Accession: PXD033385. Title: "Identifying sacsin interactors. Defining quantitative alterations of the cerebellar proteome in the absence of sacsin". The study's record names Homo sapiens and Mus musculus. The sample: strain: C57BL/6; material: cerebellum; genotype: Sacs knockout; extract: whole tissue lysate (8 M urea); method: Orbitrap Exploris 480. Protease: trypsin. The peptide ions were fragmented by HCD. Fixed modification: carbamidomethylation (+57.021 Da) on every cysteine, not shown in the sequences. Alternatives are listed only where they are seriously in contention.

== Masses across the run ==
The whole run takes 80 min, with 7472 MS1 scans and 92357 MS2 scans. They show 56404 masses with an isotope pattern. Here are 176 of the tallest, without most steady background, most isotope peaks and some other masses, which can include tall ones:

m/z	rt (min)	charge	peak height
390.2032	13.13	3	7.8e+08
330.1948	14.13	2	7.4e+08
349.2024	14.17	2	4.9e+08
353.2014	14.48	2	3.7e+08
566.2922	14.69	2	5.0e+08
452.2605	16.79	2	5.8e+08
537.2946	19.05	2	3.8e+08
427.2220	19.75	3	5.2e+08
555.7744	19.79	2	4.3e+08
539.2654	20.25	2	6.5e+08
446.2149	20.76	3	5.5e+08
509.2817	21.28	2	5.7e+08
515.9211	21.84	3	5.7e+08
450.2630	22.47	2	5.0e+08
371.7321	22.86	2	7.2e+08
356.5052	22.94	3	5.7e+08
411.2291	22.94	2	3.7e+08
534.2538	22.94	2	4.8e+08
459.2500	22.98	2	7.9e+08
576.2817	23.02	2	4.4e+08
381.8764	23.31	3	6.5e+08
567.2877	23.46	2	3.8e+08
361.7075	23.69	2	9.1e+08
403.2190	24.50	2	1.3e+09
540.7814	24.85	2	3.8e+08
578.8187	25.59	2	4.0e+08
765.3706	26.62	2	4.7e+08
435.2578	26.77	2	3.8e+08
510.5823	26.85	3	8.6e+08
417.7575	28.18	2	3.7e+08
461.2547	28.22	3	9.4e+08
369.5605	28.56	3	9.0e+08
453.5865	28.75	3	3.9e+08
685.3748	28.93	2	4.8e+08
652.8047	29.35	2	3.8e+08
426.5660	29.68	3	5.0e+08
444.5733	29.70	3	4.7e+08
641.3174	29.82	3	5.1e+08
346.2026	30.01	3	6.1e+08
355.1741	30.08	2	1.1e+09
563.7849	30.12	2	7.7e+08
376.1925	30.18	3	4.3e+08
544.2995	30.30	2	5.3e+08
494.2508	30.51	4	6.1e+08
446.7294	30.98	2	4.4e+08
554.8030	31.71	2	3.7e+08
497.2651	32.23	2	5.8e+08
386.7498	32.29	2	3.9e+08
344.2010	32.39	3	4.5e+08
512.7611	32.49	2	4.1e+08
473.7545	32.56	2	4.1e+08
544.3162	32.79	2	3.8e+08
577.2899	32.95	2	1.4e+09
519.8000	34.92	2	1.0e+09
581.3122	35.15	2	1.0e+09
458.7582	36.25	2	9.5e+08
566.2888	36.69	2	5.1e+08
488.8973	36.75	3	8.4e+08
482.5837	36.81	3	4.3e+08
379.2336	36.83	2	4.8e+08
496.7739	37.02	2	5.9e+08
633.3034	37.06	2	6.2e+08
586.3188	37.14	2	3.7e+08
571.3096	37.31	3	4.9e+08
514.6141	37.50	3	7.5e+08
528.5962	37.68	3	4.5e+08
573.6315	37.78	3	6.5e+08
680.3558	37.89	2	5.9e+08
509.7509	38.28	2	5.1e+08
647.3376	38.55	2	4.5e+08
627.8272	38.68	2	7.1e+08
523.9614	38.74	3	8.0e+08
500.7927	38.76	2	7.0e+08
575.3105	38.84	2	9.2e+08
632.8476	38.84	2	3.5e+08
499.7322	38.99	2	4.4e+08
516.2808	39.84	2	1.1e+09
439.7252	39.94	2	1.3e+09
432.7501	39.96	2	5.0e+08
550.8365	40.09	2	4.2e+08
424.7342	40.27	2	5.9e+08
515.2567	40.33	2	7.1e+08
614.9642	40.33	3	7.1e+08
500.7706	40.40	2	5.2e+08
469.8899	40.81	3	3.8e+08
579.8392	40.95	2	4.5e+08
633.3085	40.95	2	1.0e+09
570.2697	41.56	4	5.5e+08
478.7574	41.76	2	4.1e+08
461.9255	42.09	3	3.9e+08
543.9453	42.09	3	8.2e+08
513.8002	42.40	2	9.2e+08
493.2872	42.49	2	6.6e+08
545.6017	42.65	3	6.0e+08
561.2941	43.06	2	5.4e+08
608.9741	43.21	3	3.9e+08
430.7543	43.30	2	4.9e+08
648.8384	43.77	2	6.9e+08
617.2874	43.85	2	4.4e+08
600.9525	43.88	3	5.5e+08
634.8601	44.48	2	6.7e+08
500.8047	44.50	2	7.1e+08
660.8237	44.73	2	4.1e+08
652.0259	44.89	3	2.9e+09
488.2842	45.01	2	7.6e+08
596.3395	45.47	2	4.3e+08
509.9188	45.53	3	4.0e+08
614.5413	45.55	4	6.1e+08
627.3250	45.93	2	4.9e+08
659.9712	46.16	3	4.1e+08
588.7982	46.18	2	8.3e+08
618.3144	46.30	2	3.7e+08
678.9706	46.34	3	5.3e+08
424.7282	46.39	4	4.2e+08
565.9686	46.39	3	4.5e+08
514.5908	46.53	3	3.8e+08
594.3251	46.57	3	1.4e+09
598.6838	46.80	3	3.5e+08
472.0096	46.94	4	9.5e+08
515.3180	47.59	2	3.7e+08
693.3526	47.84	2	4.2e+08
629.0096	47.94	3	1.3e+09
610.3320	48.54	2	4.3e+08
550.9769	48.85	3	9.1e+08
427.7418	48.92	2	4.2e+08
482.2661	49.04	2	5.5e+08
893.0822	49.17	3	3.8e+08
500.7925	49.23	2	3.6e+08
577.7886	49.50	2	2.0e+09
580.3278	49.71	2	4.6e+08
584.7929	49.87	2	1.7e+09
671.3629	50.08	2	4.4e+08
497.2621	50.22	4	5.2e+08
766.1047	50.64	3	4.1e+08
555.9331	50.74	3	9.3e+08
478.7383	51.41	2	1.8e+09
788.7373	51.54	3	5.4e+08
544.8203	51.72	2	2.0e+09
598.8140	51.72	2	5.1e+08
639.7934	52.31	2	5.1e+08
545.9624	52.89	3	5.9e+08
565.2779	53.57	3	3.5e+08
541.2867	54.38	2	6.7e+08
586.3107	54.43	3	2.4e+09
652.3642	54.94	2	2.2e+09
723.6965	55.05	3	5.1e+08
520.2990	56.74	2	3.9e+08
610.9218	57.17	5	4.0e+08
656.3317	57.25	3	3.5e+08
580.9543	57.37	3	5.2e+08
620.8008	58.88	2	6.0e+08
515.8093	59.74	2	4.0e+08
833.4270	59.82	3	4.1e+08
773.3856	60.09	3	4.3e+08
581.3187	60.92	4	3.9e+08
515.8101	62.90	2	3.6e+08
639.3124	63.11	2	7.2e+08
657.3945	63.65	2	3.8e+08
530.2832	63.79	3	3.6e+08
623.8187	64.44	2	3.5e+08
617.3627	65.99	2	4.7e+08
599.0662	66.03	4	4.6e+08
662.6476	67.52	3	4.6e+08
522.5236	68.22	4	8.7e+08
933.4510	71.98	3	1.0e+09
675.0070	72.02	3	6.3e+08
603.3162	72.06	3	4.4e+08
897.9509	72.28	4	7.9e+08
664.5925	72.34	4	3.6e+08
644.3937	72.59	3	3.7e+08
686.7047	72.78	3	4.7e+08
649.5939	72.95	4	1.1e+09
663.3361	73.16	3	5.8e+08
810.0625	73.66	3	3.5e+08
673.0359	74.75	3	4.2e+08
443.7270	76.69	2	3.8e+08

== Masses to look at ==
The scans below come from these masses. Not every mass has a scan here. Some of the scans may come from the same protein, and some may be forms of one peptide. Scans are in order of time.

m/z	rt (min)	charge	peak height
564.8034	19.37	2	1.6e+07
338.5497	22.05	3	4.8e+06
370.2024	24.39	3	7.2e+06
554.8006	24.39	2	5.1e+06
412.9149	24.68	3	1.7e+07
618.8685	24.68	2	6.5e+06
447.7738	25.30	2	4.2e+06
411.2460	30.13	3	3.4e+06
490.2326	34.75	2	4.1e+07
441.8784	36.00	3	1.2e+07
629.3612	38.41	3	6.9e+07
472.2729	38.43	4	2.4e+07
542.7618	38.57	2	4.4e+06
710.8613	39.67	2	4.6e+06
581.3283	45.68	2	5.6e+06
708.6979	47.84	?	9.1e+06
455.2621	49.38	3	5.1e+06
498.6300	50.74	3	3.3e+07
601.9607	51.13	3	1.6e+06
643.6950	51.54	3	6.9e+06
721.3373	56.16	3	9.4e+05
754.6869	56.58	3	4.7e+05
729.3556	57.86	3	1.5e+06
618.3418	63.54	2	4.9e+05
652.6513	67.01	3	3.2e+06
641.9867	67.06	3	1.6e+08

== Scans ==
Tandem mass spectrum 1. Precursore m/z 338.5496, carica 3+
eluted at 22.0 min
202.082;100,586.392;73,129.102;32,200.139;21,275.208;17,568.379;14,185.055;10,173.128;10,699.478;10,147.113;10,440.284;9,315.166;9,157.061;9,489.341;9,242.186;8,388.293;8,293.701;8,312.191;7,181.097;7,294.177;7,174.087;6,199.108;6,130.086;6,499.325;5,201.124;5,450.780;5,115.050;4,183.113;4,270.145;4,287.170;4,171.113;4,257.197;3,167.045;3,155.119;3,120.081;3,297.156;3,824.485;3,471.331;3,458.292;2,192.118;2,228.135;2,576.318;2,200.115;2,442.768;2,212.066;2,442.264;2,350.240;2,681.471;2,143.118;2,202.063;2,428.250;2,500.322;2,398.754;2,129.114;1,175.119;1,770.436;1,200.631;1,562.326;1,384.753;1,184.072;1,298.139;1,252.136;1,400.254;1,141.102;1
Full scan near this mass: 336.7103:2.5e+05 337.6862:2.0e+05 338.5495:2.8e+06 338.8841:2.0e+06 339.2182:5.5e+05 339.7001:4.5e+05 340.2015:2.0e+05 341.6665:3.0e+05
Peak assignments: {"y1-18": 129.10, "y1-17": 130.09, "y1": 147.11, "int(PT-28)": 171.11, "a2": 173.13, "int(SN-28)": 174.09, "int(PT-18)": 181.10, "b2-18": 183.11, "int(SN-18)": 184.07, "int(PT)": 199.11, "int(NI-28)": 200.14, "b2": 201.12, "int(SN)": 202.08, "int(NI)": 228.14, "int(IK)": 242.19, "y2-18": 257.20, "y2": 275.21, "a3": 287.17, "y5(2+)": 293.70, "b3-18": 297.16, "b3-17": 298.14, "int(IPT)": 312.19, "b3": 315.17, "y6(2+)": 350.24, "y3": 388.29, "y7-17(2+)": 398.75, "a4": 400.25, "b4": 428.25, "int(PTIK)": 440.28, "y8-17(2+)": 442.26, "y8-17(2+) 13C": 442.77, "y8(2+)": 450.78, "y4-18": 471.33, "y4": 489.34, "y5-18": 568.38, "y5": 586.39, "y6-18": 681.47, "y6": 699.48}
Best candidate: ISNIPTIKK
Reliability: 99%
From: Glutathione S-transferase A4 (Gsta4, P24472)

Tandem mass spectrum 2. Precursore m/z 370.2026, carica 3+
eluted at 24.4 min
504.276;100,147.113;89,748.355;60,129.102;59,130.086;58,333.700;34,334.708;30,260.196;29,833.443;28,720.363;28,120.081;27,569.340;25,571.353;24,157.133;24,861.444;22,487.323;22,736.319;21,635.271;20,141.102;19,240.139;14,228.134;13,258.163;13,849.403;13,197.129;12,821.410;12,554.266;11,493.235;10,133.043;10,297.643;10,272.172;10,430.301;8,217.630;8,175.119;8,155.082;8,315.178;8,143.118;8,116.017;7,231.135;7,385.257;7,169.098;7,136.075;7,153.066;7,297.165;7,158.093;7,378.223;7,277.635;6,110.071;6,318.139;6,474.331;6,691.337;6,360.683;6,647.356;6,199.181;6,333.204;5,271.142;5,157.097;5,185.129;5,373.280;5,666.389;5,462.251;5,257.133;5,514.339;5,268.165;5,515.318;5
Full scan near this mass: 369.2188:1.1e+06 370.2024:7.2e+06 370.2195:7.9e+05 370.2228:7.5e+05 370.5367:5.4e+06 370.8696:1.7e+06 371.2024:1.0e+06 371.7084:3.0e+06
Peak assignments: {"immonium F": 120.08, "y1-18": 129.10, "y1-17": 130.09, "immonium C(cam)": 133.04, "y1": 147.11, "b3(2+)": 158.09, "int(GGL)": 228.13, "y2": 260.20, "b3-18": 297.17, "b3": 315.18, "y3": 373.28, "y4": 430.30, "y5": 487.32, "y9(2+)": 504.28, "y6": 647.36, "b7": 736.32, "a8": 821.41, "b8": 849.40}
Best candidate: TGRFCGGLIK
Reliability: 99%
From: Electrogenic sodium bicarbonate cotransporter 1 (Slc4a4, O88343)

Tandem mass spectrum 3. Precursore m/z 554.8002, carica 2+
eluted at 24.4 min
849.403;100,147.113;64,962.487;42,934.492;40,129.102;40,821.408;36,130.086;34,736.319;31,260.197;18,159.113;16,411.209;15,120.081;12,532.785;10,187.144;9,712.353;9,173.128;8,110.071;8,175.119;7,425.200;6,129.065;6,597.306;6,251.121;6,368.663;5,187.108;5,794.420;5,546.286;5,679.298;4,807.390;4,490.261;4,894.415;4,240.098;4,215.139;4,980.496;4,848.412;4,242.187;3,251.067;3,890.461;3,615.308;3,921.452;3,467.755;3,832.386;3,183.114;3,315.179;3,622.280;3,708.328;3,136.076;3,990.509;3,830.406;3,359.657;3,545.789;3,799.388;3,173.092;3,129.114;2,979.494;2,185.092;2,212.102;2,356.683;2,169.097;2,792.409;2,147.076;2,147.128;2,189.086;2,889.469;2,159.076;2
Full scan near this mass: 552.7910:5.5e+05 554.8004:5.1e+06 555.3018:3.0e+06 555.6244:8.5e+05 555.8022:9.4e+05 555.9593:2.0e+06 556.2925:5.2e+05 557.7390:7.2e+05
The same neutral mass as scan 2, at another charge and at about the same time. Recurring here: scan 2's b3, b7, b8, y1 and y2.
Peak assignments: {"immonium F": 120.08, "y1-18": 129.10, "immonium R": 129.11, "y1-17": 130.09, "y1": 147.11, "b2": 159.08, "y2-18": 242.19, "y2": 260.20, "b3": 315.18, "b7-18(2+)": 359.66, "b7(2+)": 368.66, "precursor-18(2+)": 545.79, "precursor-17(2+)": 546.29, "b5": 622.28, "b6": 679.30, "a7": 708.33, "b7": 736.32, "y7": 794.42, "a8": 821.41, "b8": 849.40, "a9": 934.49, "b9": 962.49}
Best candidate: TGRFCGGLIK
Reliability: 99%
From: Electrogenic sodium bicarbonate cotransporter 1 (Slc4a4, O88343)

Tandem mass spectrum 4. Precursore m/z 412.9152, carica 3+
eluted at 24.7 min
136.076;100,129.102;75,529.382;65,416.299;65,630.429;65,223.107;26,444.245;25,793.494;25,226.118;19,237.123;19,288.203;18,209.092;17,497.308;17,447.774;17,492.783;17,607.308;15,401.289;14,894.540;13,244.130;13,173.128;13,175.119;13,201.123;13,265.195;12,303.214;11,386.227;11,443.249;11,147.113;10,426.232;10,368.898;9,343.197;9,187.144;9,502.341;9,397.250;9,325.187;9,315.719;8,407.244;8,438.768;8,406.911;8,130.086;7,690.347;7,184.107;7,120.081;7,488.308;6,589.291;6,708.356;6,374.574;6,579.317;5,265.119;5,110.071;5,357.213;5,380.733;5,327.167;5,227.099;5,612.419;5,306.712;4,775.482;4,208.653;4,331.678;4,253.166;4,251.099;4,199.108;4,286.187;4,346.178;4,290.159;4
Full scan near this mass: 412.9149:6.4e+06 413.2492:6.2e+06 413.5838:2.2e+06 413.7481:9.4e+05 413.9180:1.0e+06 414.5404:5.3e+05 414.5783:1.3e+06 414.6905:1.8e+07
Peak assignments: {"y1-18": 129.10, "y1-17": 130.09, "immonium Y": 136.08, "y1": 147.11, "int(VT-28)": 173.13, "int(VT)": 201.12, "y3(2+)": 208.65, "b2-18": 226.12, "b2-17": 227.10, "int(TY-28)": 237.12, "b2": 244.13, "int(TY)": 265.12, "y4(2+)": 265.20, "y2-17": 286.19, "y2": 303.21, "y5-18(2+)": 306.71, "y5(2+)": 315.72, "b3-18": 325.19, "b3": 343.20, "y9(3+)": 374.57, "y6(2+)": 397.25, "precursor-18(3+)": 406.91, "precursor-17(3+)": 407.24, "y3": 416.30, "b4-18": 426.23, "y7-18(2+)": 438.77, "b4": 444.25, "y7(2+)": 447.77, "y8-18(2+)": 488.31, "y8(2+)": 497.31, "y4": 529.38, "a5": 579.32, "b5": 607.31, "y5-18": 612.42, "y5": 630.43, "b6-18": 690.35, "b6": 708.36, "y6-18": 775.48, "y6": 793.49, "y7": 894.54}
Best candidate: DKVTYTLLRK
Reliability: 99%
From: Electrogenic sodium bicarbonate cotransporter 1 (Slc4a4, O88343)

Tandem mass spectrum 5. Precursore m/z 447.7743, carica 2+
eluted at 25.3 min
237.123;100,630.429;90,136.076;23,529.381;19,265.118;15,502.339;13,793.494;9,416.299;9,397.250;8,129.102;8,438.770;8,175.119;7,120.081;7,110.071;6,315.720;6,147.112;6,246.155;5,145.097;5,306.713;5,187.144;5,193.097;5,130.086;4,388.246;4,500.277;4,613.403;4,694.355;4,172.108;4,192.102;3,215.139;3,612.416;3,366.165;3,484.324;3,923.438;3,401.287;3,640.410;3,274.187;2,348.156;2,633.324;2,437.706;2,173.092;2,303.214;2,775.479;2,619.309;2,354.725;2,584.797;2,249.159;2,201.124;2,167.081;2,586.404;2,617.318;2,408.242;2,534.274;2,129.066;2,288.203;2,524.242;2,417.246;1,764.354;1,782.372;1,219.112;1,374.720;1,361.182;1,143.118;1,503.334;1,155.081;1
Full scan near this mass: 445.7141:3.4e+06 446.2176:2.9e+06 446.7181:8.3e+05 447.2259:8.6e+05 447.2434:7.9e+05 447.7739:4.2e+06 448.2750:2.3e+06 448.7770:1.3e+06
Compared with scan 4, this peptide measures about 342.19 Da lighter. The peaks in common include scan 4's y1, y2, y3, y4, y5, y5(2+), y6 and y6(2+). Shifted by that mass: scan 4's b5 to 265.12 (b2 here), b6 to 366.17 (b3 here).
Peak assignments: {"y1-18": 129.10, "y1-17": 130.09, "immonium Y": 136.08, "y1": 147.11, "int(TL-28)": 187.14, "int(TL)": 215.14, "a2": 237.12, "b2": 265.12, "y2": 303.21, "y5-18(2+)": 306.71, "y5(2+)": 315.72, "b3-18": 348.16, "b3": 366.17, "b6(2+)": 374.72, "y6-18(2+)": 388.25, "y6(2+)": 397.25, "y3": 416.30, "precursor-18(2+)": 438.77, "int(TLLR)": 484.32, "y4": 529.38, "y5-18": 612.42, "y5-17": 613.40, "y5": 630.43, "y6-18": 775.48, "y6": 793.49}
Best candidate: TYTLLRK
Reliability: 99%
From: Electrogenic sodium bicarbonate cotransporter 1 (Slc4a4, O88343)

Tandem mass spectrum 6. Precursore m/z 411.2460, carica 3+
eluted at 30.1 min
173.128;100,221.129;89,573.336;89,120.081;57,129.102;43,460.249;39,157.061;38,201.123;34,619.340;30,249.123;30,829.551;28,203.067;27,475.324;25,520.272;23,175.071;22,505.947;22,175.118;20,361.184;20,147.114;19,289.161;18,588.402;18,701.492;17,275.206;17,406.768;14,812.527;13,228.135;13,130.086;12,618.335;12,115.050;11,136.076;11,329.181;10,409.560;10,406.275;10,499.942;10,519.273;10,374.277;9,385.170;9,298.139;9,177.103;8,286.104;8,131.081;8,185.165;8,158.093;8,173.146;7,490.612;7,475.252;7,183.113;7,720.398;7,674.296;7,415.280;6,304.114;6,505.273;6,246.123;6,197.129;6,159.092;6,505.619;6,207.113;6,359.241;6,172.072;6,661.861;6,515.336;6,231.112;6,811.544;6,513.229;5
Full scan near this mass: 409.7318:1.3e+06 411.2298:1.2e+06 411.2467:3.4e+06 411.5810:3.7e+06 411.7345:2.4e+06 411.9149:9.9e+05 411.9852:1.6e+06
Peak assignments: {"y1-18": 129.10, "y1-17": 130.09, "y1": 147.11, "a2": 175.07, "b2": 203.07, "y2": 275.21, "b3-18": 286.10, "b3": 304.11, "int(TVQ)": 329.18, "y3": 374.28, "b4-18": 385.17, "y7-18(2+)": 406.28, "y7-17(2+)": 406.77, "y7(2+)": 415.28, "y4": 475.32, "b5-18": 513.23, "y9(2+)": 515.34, "y5": 588.40, "y6": 701.49, "y7-18": 811.54, "y7-17": 812.53, "y7": 829.55}
Best candidate: SDTVQLLTVKK
Reliability: 99%
From: A-kinase anchor protein 12 (Akap12, Q9WTQ5)

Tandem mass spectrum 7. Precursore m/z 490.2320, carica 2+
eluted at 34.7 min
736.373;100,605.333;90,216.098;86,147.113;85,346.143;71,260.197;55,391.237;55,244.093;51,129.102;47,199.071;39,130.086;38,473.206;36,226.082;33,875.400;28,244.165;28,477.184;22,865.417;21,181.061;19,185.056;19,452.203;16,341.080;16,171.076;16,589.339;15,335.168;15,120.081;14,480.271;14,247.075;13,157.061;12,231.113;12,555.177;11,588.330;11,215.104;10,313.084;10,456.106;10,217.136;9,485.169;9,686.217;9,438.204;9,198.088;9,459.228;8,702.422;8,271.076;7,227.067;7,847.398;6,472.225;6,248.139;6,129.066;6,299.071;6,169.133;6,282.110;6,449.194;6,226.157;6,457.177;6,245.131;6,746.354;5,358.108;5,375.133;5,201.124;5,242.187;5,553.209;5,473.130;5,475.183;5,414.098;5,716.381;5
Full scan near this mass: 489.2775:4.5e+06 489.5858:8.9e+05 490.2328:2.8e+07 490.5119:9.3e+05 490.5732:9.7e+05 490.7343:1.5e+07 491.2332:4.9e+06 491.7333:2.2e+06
Peak assignments: {"y1-18": 129.10, "y1-17": 130.09, "y1": 147.11, "int(DV)": 215.10, "a2": 216.10, "int(MI-28)": 217.14, "b2-18": 226.08, "b2-17": 227.07, "y2-18": 242.19, "b2": 244.09, "int(MI)": 245.13, "int(MD)": 247.08, "y2": 260.20, "int(MDV)": 346.14, "b3-17": 358.11, "b3": 375.13, "y3": 391.24, "int(DVMI)": 459.23, "b4-17": 473.13, "int(EMDV)": 475.18, "int(MDVM)": 477.18, "y5": 605.33, "y6": 736.37, "y7-18": 847.40, "y7": 865.42}
Best candidate: NEMDVMIK
Reliability: 99%
From: Inositol monophosphatase 1 (Impa1, O55023)

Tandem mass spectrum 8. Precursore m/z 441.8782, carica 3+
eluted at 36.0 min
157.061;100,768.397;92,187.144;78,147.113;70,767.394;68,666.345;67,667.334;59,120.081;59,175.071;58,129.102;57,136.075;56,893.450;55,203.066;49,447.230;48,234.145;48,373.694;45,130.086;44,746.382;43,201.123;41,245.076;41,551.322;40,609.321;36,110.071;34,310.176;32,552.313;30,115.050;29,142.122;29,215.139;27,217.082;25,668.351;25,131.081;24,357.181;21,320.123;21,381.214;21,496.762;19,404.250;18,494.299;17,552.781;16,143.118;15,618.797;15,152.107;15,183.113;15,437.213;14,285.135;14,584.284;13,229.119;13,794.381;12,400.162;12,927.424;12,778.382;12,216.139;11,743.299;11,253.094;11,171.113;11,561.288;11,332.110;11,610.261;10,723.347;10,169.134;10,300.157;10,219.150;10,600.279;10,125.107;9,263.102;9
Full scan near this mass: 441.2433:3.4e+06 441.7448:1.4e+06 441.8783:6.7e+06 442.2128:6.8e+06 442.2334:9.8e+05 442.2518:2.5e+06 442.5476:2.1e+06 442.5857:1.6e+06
Peak assignments: {"immonium H": 110.07, "immonium F": 120.08, "y1-18": 129.10, "y1-17": 130.09, "immonium Y": 136.08, "y1": 147.11, "a2": 175.07, "b2": 203.07, "int(DIA)": 300.16, "y2": 310.18, "b3": 332.11, "y6(2+)": 373.69, "y3": 381.21, "int(FHD)": 400.16, "int(HDIA)": 437.21, "y7(2+)": 447.23, "y4": 494.30, "y8(2+)": 496.76, "y9(2+)": 561.29, "y5": 609.32, "y10(2+)": 618.80, "y6": 746.38, "y7": 893.45}
Best candidate: SDEVFHDIAYK
Reliability: 99%
From: Electrogenic sodium bicarbonate cotransporter 1 (Slc4a4, O88343)

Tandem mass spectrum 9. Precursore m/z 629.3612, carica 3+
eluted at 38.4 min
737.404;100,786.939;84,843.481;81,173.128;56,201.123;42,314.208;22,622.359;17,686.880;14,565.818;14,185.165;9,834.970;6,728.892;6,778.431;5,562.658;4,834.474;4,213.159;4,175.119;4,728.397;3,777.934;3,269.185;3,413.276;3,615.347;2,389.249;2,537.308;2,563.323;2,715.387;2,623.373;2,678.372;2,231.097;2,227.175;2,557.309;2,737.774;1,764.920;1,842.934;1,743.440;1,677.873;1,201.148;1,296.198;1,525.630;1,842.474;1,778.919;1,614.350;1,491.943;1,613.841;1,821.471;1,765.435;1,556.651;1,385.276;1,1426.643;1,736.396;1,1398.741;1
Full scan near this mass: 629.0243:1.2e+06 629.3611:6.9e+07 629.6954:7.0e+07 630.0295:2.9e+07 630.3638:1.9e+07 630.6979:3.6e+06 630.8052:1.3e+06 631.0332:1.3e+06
Peak assignments: {"a2": 173.13, "y1": 175.12, "int(LV-28)": 185.17, "b2": 201.12, "int(LV)": 213.16, "int(LL)": 227.18, "int(TE)": 231.10, "b3-18": 296.20, "b3": 314.21, "y3": 389.25, "b4": 413.28, "y9(2+)": 537.31, "y10-17(2+)": 557.31, "y15(3+)": 562.66, "y10(2+)": 565.82, "y11-17(2+)": 613.84, "y5": 615.35, "y11(2+)": 622.36, "y12-18(2+)": 677.87, "y12-17(2+)": 678.37, "y12(2+)": 686.88, "y13-18(2+)": 728.40, "y13-17(2+)": 728.89, "y13(2+)": 737.40, "y6": 743.44, "y14-18(2+)": 777.93, "y14-17(2+)": 778.43, "y14(2+)": 786.94, "y15-18(2+)": 834.47, "y15-17(2+)": 834.97, "y15(2+)": 843.48}
Best candidate: SLLVTELGSSRKPETLR
Reliability: 99%
From: Inositol monophosphatase 1 (Impa1, O55023)

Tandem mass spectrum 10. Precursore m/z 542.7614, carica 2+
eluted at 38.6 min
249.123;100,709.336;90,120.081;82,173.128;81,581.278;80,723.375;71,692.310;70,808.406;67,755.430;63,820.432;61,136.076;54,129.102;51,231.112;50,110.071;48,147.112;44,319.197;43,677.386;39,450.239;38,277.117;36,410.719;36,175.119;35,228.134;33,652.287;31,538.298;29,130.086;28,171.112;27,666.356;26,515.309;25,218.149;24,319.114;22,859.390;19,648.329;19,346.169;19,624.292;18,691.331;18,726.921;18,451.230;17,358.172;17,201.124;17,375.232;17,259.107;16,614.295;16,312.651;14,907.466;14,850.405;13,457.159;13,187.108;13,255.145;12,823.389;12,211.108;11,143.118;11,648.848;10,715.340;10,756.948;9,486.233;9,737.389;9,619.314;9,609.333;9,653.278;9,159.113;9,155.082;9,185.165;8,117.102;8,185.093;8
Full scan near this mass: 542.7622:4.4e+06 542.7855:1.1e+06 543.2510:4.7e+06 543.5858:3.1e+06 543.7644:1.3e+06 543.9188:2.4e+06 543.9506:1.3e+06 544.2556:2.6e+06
Peak assignments: {"immonium F": 120.08, "y1-18": 129.10, "y1-17": 130.09, "y1": 147.11, "y2-17": 201.12, "y2": 218.15, "int(VQ)": 228.13, "a2": 249.12, "b2-18": 259.11, "b2": 277.12, "y3": 319.20, "y6-18(2+)": 346.17, "b3-18": 358.17, "y4": 450.24, "b4-18": 486.23, "y5": 581.28, "y6-18": 691.33, "y6-17": 692.31, "y6": 709.34, "y7": 808.41}
Best candidate: EFVQMMTAK
Reliability: 99%
From: Calmodulin-1 (Calm1, P0DP26)

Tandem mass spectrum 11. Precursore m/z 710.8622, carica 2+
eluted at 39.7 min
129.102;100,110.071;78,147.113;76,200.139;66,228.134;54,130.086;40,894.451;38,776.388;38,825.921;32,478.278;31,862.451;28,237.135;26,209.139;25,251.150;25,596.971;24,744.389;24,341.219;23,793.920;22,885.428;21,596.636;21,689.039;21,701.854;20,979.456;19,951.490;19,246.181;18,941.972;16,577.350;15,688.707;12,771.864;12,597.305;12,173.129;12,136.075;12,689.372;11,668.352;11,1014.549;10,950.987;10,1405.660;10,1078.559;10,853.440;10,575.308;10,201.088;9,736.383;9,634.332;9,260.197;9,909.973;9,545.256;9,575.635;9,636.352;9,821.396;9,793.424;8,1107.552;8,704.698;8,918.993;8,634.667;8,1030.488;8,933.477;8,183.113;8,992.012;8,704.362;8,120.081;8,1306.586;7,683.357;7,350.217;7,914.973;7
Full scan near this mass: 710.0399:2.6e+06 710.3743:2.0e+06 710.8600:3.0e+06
Against scan 7, this peptide measures about 441.26 Da heavier. Recurring here: that scan's y1, y2 and y6.
Peak assignments: {"y1-18": 129.10, "y1-17": 130.09, "y1": 147.11, "b2": 201.09, "y2": 260.20, "precursor-18(2+)": 701.85, "y6": 736.38, "y8": 979.46, "b9": 1030.49, "y9": 1107.55}
Best candidate: EALKNEMDVMIK
Reliability: 99%
From: Inositol monophosphatase 1 (Impa1, O55023)

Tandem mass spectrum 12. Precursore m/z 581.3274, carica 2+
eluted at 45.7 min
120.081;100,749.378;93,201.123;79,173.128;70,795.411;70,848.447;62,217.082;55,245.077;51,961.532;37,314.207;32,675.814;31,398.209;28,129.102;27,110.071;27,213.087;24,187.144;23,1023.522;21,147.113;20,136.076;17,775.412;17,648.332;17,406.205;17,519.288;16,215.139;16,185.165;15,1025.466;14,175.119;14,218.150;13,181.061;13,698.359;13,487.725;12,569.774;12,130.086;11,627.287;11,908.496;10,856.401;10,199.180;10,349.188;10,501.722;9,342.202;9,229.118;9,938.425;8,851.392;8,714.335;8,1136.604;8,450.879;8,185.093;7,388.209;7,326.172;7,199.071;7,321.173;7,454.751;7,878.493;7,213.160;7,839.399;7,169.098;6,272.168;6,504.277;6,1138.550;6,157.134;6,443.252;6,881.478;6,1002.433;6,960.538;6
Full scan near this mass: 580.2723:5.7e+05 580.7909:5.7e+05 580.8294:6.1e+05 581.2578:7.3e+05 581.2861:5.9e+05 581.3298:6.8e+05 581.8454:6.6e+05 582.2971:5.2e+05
Compared with scan 9, the neutral mass is about 724.42 Da lighter. The peaks in common include scan 9's b2, b3 and y1.
Peak assignments: {"a2": 173.13, "y1": 175.12, "b2": 201.12, "b3": 314.21, "y4": 406.21, "int(LVTE)": 443.25, "y5": 519.29, "y6": 648.33, "y7": 749.38, "y8": 848.45, "y9": 961.53}
Best candidate: SLLVTELGSSR
Reliability: 99%
From: Inositol monophosphatase 1 (Impa1, O55023)

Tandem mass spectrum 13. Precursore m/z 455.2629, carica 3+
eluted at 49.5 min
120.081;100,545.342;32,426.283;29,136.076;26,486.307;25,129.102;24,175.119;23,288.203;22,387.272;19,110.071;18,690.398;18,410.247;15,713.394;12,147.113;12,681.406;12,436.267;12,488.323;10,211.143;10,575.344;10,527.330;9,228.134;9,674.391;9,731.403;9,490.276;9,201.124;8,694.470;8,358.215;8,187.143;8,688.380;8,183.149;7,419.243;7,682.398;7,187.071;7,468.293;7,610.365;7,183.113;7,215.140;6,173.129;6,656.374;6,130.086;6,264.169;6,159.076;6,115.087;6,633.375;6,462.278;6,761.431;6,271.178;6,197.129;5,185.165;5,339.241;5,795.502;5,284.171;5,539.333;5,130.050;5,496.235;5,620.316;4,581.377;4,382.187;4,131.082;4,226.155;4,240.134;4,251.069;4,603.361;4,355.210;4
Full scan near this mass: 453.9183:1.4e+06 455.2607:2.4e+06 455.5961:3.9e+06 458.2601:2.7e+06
Peak assignments: {"immonium F": 120.08, "int(GT-28)": 131.08, "int(GT)": 159.08, "int(TV-28)": 173.13, "y1": 175.12, "int(TV-18)": 183.11, "int(PL-28)": 183.15, "int(GE)": 187.07, "int(TV)": 201.12, "int(PL)": 211.14, "b2": 226.16, "y5-18(2+)": 264.17, "y2-17": 271.18, "y2": 288.20, "b3": 339.24, "int(PLF)": 358.22, "y3": 387.27, "b4-18": 468.29, "b4": 486.31, "y4": 488.32, "y5-18": 527.33, "y5": 545.34, "b5": 633.38, "y6-18": 656.37, "y6": 674.39, "b6": 690.40, "y7-18": 713.39, "y7": 731.40}
Best candidate: KPLFFGEGTVLR
Reliability: 99%
From: Cytosolic purine 5'-nucleotidase (Nt5c2, Q3V1L4)

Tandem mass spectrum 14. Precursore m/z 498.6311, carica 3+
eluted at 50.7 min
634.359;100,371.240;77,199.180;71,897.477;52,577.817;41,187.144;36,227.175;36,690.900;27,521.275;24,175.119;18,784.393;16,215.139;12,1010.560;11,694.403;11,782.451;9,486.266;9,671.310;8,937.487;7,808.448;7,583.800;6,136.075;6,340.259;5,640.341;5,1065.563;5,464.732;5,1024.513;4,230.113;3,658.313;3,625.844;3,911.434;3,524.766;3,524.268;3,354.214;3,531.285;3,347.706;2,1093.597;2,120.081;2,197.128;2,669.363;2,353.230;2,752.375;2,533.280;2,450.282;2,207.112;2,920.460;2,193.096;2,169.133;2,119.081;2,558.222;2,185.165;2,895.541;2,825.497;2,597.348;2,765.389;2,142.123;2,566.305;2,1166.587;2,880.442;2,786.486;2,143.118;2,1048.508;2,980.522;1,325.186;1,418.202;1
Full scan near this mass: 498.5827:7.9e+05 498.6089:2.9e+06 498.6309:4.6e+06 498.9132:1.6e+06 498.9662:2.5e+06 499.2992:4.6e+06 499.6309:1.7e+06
Peak assignments: {"int(PV-28)": 169.13, "y1": 175.12, "int(PV)": 197.13, "a2": 199.18, "b2": 227.18, "b3": 340.26, "y3-18": 353.23, "y3-17": 354.21, "y3": 371.24, "y8(2+)": 464.73, "y4": 486.27, "y9(2+)": 521.28, "y10(2+)": 577.82, "y11-17(2+)": 625.84, "y11(2+)": 634.36, "y6": 658.31, "y12(2+)": 690.90, "y8-17": 911.43, "y9-17": 1024.51}
Best candidate: LLLLLNRGDDPVR
Reliability: 99%
From: NCK-interacting protein with SH3 domain (Nckipsd, Q9ESJ4)

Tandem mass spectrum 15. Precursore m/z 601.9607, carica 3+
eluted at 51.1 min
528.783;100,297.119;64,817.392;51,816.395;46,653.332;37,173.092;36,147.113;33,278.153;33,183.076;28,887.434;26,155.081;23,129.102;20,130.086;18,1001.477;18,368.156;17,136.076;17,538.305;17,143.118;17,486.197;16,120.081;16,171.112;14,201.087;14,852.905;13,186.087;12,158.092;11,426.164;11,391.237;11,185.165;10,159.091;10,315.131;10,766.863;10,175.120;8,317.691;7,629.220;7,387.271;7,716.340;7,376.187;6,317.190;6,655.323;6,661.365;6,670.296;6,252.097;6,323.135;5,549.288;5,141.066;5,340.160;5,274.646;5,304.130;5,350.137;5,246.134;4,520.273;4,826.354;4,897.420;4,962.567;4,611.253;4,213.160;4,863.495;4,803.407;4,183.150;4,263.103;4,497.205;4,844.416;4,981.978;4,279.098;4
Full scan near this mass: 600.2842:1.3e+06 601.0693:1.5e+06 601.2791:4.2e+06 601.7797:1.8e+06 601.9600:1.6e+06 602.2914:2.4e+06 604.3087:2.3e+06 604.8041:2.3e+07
Peak assignments: {"a2": 143.12, "y1-17": 158.09, "immonium W": 159.09, "b2": 171.11, "y1": 175.12, "y3": 387.27, "y8-17(2+)": 520.27, "y8(2+)": 528.78, "int(PRWDD)": 670.30, "y11(2+)": 716.34, "y12(2+)": 766.86, "y6": 803.41, "y13(2+)": 817.39, "y14(2+)": 852.91, "b9": 1001.48}
Best candidate: VATTEMDPRWDDLVR
Reliability: 99%
From: EPM2A-interacting protein 1 (Epm2aip1, Q8VEH5)

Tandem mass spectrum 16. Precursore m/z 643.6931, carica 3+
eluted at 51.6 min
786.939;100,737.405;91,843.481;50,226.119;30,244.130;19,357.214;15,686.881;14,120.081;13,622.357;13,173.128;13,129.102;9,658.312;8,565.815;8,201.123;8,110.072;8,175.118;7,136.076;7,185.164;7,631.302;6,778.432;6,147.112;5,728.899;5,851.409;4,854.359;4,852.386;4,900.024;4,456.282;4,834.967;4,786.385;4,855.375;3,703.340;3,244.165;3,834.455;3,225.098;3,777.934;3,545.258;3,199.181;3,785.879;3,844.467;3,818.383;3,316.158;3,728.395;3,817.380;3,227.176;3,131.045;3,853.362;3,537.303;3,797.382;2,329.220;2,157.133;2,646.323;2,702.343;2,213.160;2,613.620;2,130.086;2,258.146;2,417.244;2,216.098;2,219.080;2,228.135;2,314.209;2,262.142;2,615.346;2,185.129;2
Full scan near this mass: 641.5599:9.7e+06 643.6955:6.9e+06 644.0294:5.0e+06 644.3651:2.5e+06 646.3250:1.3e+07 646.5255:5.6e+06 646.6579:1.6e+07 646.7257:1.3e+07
Against scan 9, the neutral mass is about 43.00 Da heavier. Recurring here: that scan's y5, y9(2+), y10(2+), y11(2+), y12(2+), y13(2+), y14(2+) and y15(2+). Moved by the same mass: that scan's b4 to 456.28.
Peak assignments: {"b1": 131.05, "int(VT-28)": 173.13, "y1": 175.12, "int(LV-28)": 185.16, "int(LL-28)": 199.18, "int(VT)": 201.12, "int(LV)": 213.16, "b2-18": 226.12, "int(LL)": 227.18, "b2": 244.13, "int(LGS)": 258.15, "int(LVT)": 314.21, "a3": 329.22, "b3": 357.21, "b4": 456.28, "y9(2+)": 537.30, "y10(2+)": 565.82, "y5": 615.35, "y11(2+)": 622.36, "y12(2+)": 686.88, "y13-18(2+)": 728.40, "y13-17(2+)": 728.90, "y13(2+)": 737.41, "y14-18(2+)": 777.93, "y14-17(2+)": 778.43, "y14(2+)": 786.94, "y15-17(2+)": 834.97, "y15(2+)": 843.48, "y16(2+)": 900.02}
Best candidate: [Carbamyl]-SLLVTELGSSRKPETLR
Reliability: 85%
Next best: none of these (15%)
From: Inositol monophosphatase 1 (Impa1, O55023)

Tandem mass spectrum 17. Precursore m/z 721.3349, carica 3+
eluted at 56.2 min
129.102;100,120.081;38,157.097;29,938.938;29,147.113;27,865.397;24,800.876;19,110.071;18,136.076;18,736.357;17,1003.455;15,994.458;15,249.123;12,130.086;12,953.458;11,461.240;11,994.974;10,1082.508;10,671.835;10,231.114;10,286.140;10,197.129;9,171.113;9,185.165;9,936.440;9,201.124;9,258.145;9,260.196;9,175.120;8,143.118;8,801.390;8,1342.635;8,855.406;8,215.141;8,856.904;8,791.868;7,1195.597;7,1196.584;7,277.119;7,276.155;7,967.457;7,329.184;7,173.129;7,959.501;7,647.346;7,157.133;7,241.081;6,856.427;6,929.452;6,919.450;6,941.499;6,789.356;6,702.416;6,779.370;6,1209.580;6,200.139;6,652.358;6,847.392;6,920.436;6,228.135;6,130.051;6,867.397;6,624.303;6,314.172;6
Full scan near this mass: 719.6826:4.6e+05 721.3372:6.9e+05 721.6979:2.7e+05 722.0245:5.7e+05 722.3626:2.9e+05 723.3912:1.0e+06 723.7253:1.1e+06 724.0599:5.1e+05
Peak assignments: {"immonium F": 120.08, "a2": 129.10, "y1-17": 130.09, "immonium Y": 136.08, "y1": 147.11, "b2": 157.10, "int(EF-28)": 249.12, "a3": 258.15, "y2": 276.16, "int(EF)": 277.12, "b3": 286.14, "y10(2+)": 671.84, "y11(2+)": 736.36, "b13-18(2+)": 789.36, "y12-18(2+)": 791.87, "y12(2+)": 800.88, "y13(2+)": 865.40, "y7-17": 936.44, "y14(2+)": 938.94, "y15-18(2+)": 994.46, "y15(2+)": 1003.46, "y8": 1082.51, "y9": 1195.60}
Best candidate: GVEFEEEFLETREQYEK
Reliability: 99%
From: Glutathione S-transferase A4 (Gsta4, P24472)

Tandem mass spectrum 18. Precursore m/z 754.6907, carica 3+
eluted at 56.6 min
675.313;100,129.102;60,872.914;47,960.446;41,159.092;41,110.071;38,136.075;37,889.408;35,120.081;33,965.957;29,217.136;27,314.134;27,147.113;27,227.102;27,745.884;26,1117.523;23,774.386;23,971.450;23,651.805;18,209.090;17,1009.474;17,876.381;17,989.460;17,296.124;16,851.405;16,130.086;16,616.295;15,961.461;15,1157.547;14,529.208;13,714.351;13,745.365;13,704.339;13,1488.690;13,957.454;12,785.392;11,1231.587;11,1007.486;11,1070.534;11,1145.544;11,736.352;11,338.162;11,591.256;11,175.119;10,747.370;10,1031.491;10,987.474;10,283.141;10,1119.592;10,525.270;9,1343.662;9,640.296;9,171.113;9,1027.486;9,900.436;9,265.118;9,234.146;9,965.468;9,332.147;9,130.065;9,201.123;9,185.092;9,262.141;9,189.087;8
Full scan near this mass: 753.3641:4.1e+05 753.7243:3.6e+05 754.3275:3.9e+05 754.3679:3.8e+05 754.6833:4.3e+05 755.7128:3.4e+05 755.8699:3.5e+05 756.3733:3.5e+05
Peak assignments: {"y1-18": 129.10, "y1-17": 130.09, "y1": 147.11, "immonium W": 159.09, "int(TS)": 189.09, "b2-18": 227.10, "y2": 262.14, "int(PAN)": 283.14, "b3-18": 314.13, "b3": 332.15, "y6(2+)": 338.16, "int(PANMD)": 529.21, "b10(2+)": 616.30, "b11(2+)": 651.81, "y6": 675.31, "y7": 774.39, "y16(2+)": 872.91, "b7": 876.38, "y8": 889.41, "y17-17(2+)": 957.45, "y9": 960.45, "y17(2+)": 965.96, "b8-18": 971.45, "b8": 989.46, "y18(2+)": 1009.47, "y10": 1031.49, "b9": 1117.52, "y11": 1145.54, "b10": 1231.59, "b13": 1488.69}
Best candidate: [Acetyl]-TTSWSDRLQNAADVPANMDK
Reliability: 90%
From: Cytosolic purine 5'-nucleotidase (Nt5c2, Q3V1L4)

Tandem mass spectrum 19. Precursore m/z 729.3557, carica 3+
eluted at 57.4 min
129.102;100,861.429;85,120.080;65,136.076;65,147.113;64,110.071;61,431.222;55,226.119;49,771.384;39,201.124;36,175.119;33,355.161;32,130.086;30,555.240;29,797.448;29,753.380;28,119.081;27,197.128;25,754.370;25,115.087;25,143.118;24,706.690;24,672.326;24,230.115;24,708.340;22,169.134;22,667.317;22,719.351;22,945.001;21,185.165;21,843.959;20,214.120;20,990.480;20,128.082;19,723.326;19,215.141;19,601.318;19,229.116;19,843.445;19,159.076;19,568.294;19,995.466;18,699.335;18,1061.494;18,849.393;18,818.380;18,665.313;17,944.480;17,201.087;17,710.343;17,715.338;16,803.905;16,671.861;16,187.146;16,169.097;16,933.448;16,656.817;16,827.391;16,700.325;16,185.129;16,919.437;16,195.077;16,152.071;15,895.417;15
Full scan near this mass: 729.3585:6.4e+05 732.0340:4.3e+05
Peak assignments: {"y1-18": 129.10, "y1-17": 130.09, "y1": 147.11, "b2": 185.13, "int(PQE)": 355.16, "y7(2+)": 431.22, "int(PQEAE)": 555.24, "int(PVEEL)": 568.29, "y5-64": 601.32, "y5": 665.31, "b6": 672.33, "y12-18(2+)": 699.34, "y12(2+)": 708.34, "b7-18": 753.38, "b7-17": 754.37, "b7": 771.38, "y7": 861.43, "y8": 990.48}
Best candidate: LAETQEVPQEAEPVEELM[Oxidation]K
Reliability: 90%
From: A-kinase anchor protein 12 (Akap12, Q9WTQ5)

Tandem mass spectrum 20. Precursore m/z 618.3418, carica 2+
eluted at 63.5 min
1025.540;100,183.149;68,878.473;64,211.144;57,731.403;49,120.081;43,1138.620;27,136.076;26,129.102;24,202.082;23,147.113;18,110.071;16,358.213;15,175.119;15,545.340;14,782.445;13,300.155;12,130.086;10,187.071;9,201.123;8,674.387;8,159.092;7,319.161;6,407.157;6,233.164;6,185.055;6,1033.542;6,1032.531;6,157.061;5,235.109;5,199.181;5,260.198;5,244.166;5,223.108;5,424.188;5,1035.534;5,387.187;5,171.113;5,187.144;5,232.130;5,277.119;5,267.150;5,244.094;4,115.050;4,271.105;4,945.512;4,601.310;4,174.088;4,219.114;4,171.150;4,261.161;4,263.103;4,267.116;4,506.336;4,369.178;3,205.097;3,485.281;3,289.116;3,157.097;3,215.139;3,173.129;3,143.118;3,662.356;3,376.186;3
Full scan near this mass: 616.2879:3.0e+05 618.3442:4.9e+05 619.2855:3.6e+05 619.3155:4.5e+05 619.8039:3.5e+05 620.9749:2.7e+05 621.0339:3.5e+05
Against scan 13, the neutral mass is about 128.10 Da lighter. Shared peaks include scan 13's y1, y5, y6 and y7. Moved by the same mass: scan 13's b3 to 211.14 (b2 here), b4 to 358.21 (b3 here).
Peak assignments: {"immonium F": 120.08, "int(TV-28)": 173.13, "y1": 175.12, "a2": 183.15, "int(GE)": 187.07, "int(TV)": 201.12, "int(FG)": 205.10, "b2": 211.14, "int(LF-28)": 233.16, "int(GEG)": 244.09, "int(LF)": 261.16, "b3": 358.21, "int(EGTV)": 387.19, "y5": 545.34, "y6": 674.39, "y7": 731.40, "y8": 878.47, "y9": 1025.54, "y10": 1138.62}
Best candidate: PLFFGEGTVLR
Reliability: 99%
From: Cytosolic purine 5'-nucleotidase (Nt5c2, Q3V1L4)

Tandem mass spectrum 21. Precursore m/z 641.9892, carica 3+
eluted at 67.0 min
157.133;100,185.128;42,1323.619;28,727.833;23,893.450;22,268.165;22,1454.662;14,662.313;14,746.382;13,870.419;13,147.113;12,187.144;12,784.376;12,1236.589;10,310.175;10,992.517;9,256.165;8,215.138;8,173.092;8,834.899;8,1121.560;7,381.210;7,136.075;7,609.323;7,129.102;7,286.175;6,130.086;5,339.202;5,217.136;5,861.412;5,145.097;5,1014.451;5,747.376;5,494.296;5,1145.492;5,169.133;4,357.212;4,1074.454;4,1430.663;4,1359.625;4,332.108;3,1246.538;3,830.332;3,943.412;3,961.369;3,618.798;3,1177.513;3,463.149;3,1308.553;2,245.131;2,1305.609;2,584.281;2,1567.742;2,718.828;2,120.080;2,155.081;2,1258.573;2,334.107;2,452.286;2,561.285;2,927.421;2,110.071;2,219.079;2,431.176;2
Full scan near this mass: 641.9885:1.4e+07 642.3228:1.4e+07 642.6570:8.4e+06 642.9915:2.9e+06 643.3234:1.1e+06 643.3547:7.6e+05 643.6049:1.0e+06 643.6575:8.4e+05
Relative to scan 8, this peptide measures about 600.33 Da heavier. The peaks in common include that scan's y2, y3, y4, y5, y6, y7, y9(2+) and y10(2+).
Peak assignments: {"immonium H": 110.07, "immonium F": 120.08, "y1-18": 129.10, "y1-17": 130.09, "immonium Y": 136.08, "int(AT-28)": 145.10, "y1": 147.11, "int(AT-18)": 155.08, "a2": 157.13, "int(AT)": 173.09, "b2": 185.13, "int(TL-28)": 187.14, "int(TL)": 215.14, "int(LM-28)": 217.14, "int(MS)": 219.08, "int(LM)": 245.13, "b3": 256.17, "int(IAT-18)": 268.17, "int(IAT)": 286.18, "y2": 310.18, "int(SDE)": 332.11, "int(MSD)": 334.11, "b4-18": 339.20, "b4": 357.21, "y3": 381.21, "int(SDEV)": 431.18, "b5-18": 452.29, "int(MSDE)": 463.15, "y4": 494.30, "y9(2+)": 561.29, "y5": 609.32, "y10(2+)": 618.80, "y11(2+)": 662.31, "y12-18(2+)": 718.83, "y12(2+)": 727.83, "y6": 746.38, "y13(2+)": 784.38, "y14(2+)": 834.90, "y15-18(2+)": 861.41, "y15(2+)": 870.42, "y7": 893.45, "y8": 992.52, "y9": 1121.56, "y10": 1236.59, "y11-18": 1305.61, "y11": 1323.62, "b13": 1430.66, "y12": 1454.66, "y13": 1567.74}
Best candidate: AIATLMSDEVFHDIAYK
Reliability: 99%
From: Electrogenic sodium bicarbonate cotransporter 1 (Slc4a4, O88343)

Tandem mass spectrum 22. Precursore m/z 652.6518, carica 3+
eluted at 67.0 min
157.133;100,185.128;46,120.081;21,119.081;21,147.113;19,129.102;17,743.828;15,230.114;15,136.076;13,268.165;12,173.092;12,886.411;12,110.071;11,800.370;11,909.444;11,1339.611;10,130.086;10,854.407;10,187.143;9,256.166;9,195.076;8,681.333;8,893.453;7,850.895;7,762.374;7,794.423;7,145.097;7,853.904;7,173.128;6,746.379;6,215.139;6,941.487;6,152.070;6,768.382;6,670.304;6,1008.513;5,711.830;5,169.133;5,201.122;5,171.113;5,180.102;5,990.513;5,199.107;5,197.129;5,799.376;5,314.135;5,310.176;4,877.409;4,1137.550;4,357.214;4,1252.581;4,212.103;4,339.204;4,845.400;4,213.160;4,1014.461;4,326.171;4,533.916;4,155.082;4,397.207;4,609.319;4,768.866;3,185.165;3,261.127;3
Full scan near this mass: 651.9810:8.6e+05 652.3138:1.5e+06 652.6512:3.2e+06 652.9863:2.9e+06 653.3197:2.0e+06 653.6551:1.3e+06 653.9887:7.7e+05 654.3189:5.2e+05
Compared with scan 21, this peptide measures about 31.99 Da heavier. Shared peaks include that scan's b2, b3, b4, y1, y2 and y5. Shifted by that mass, divided by the ion's charge: scan 21's y12(2+) to 743.83, y13(2+) to 800.37, y14(2+) to 850.90, y15(2+) to 886.41.
Peak assignments: {"immonium H": 110.07, "immonium F": 120.08, "y1-18": 129.10, "y1-17": 130.09, "immonium Y": 136.08, "int(AT-28)": 145.10, "y1": 147.11, "int(AT-18)": 155.08, "a2": 157.13, "int(AT)": 173.09, "b2": 185.13, "int(TL-28)": 187.14, "int(TL-18)": 197.13, "int(TL)": 215.14, "b3": 256.17, "int(LM[Oxidation])": 261.13, "y2": 310.18, "b4-18": 339.20, "b4": 357.21, "y5": 609.32, "y11(2+)": 670.30, "y12-64(2+)": 711.83, "y12(2+)": 743.83, "y6": 762.37, "y13(2+)": 800.37, "y14(2+)": 850.90, "y15-18(2+)": 877.41, "y15(2+)": 886.41, "y7": 909.44, "y8": 1008.51, "y9": 1137.55, "y10": 1252.58, "y11": 1339.61}
Best candidate: AIATLM[Oxidation]SDEVFH[Oxidation]DIAYK
Reliability: 65%
Next best: none of these (35%)
From: Electrogenic sodium bicarbonate cotransporter 1 (Slc4a4, O88343), if the peptide is right

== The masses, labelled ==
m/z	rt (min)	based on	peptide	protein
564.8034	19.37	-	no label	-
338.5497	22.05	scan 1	ISNIPTIKK	Gsta4
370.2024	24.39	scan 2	TGRFCGGLIK	Slc4a4
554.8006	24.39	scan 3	TGRFCGGLIK	Slc4a4
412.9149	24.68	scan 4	DKVTYTLLRK	Slc4a4
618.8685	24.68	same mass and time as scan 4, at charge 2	DKVTYTLLRK	Slc4a4
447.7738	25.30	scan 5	TYTLLRK	Slc4a4
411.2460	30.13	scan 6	SDTVQLLTVKK	Akap12
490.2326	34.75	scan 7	NEMDVMIK	Impa1
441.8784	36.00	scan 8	SDEVFHDIAYK	Slc4a4
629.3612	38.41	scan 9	SLLVTELGSSRKPETLR	Impa1
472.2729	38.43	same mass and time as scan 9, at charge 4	SLLVTELGSSRKPETLR	Impa1
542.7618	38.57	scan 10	EFVQMMTAK	Calm1
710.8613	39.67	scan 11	EALKNEMDVMIK	Impa1
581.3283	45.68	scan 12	SLLVTELGSSR	Impa1
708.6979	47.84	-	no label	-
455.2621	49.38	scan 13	KPLFFGEGTVLR	Nt5c2
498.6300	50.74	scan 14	LLLLLNRGDDPVR	Nckipsd
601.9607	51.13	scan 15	VATTEMDPRWDDLVR	Epm2aip1
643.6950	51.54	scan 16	[Carbamyl]-SLLVTELGSSRKPETLR	Impa1
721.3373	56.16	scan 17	GVEFEEEFLETREQYEK	Gsta4
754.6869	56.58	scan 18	[Acetyl]-TTSWSDRLQNAADVPANMDK	Nt5c2
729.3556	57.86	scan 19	LAETQEVPQEAEPVEELM[Oxidation]K	Akap12
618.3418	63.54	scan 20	PLFFGEGTVLR	Nt5c2
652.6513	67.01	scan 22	AIATLM[Oxidation]SDEVFH[Oxidation]DIAYK (uncertain)	Slc4a4, if the peptide is right
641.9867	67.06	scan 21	AIATLMSDEVFHDIAYK	Slc4a4

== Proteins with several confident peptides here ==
- Scans 1 and 17: 2 peptides of Glutathione S-transferase A4 (Gsta4, P24472). These scans cover residues 27-43 and 188-196 of its 222 residues.
- Scans 2, 3, 4, 5, 8 and 21: 5 peptides of Electrogenic sodium bicarbonate cotransporter 1 (Slc4a4, O88343). These scans cover residues 202-211, 343-359 and 439-448 of its 1079 residues. Scan 22 may belong here too.
- Scans 6 and 19: 2 peptides of A-kinase anchor protein 12 (Akap12, Q9WTQ5). These scans cover residues 175-185 and 431-449 of its 1684 residues.
- Scans 7, 9, 11, 12 and 16: 4 peptides of Inositol monophosphatase 1 (Impa1, O55023). These scans cover residues 25-36 and 157-173 of its 277 residues.
- Scans 13, 18 and 20: 3 peptides of Cytosolic purine 5'-nucleotidase (Nt5c2, Q3V1L4). These scans cover residues 2-21 and 292-303 of its 560 residues.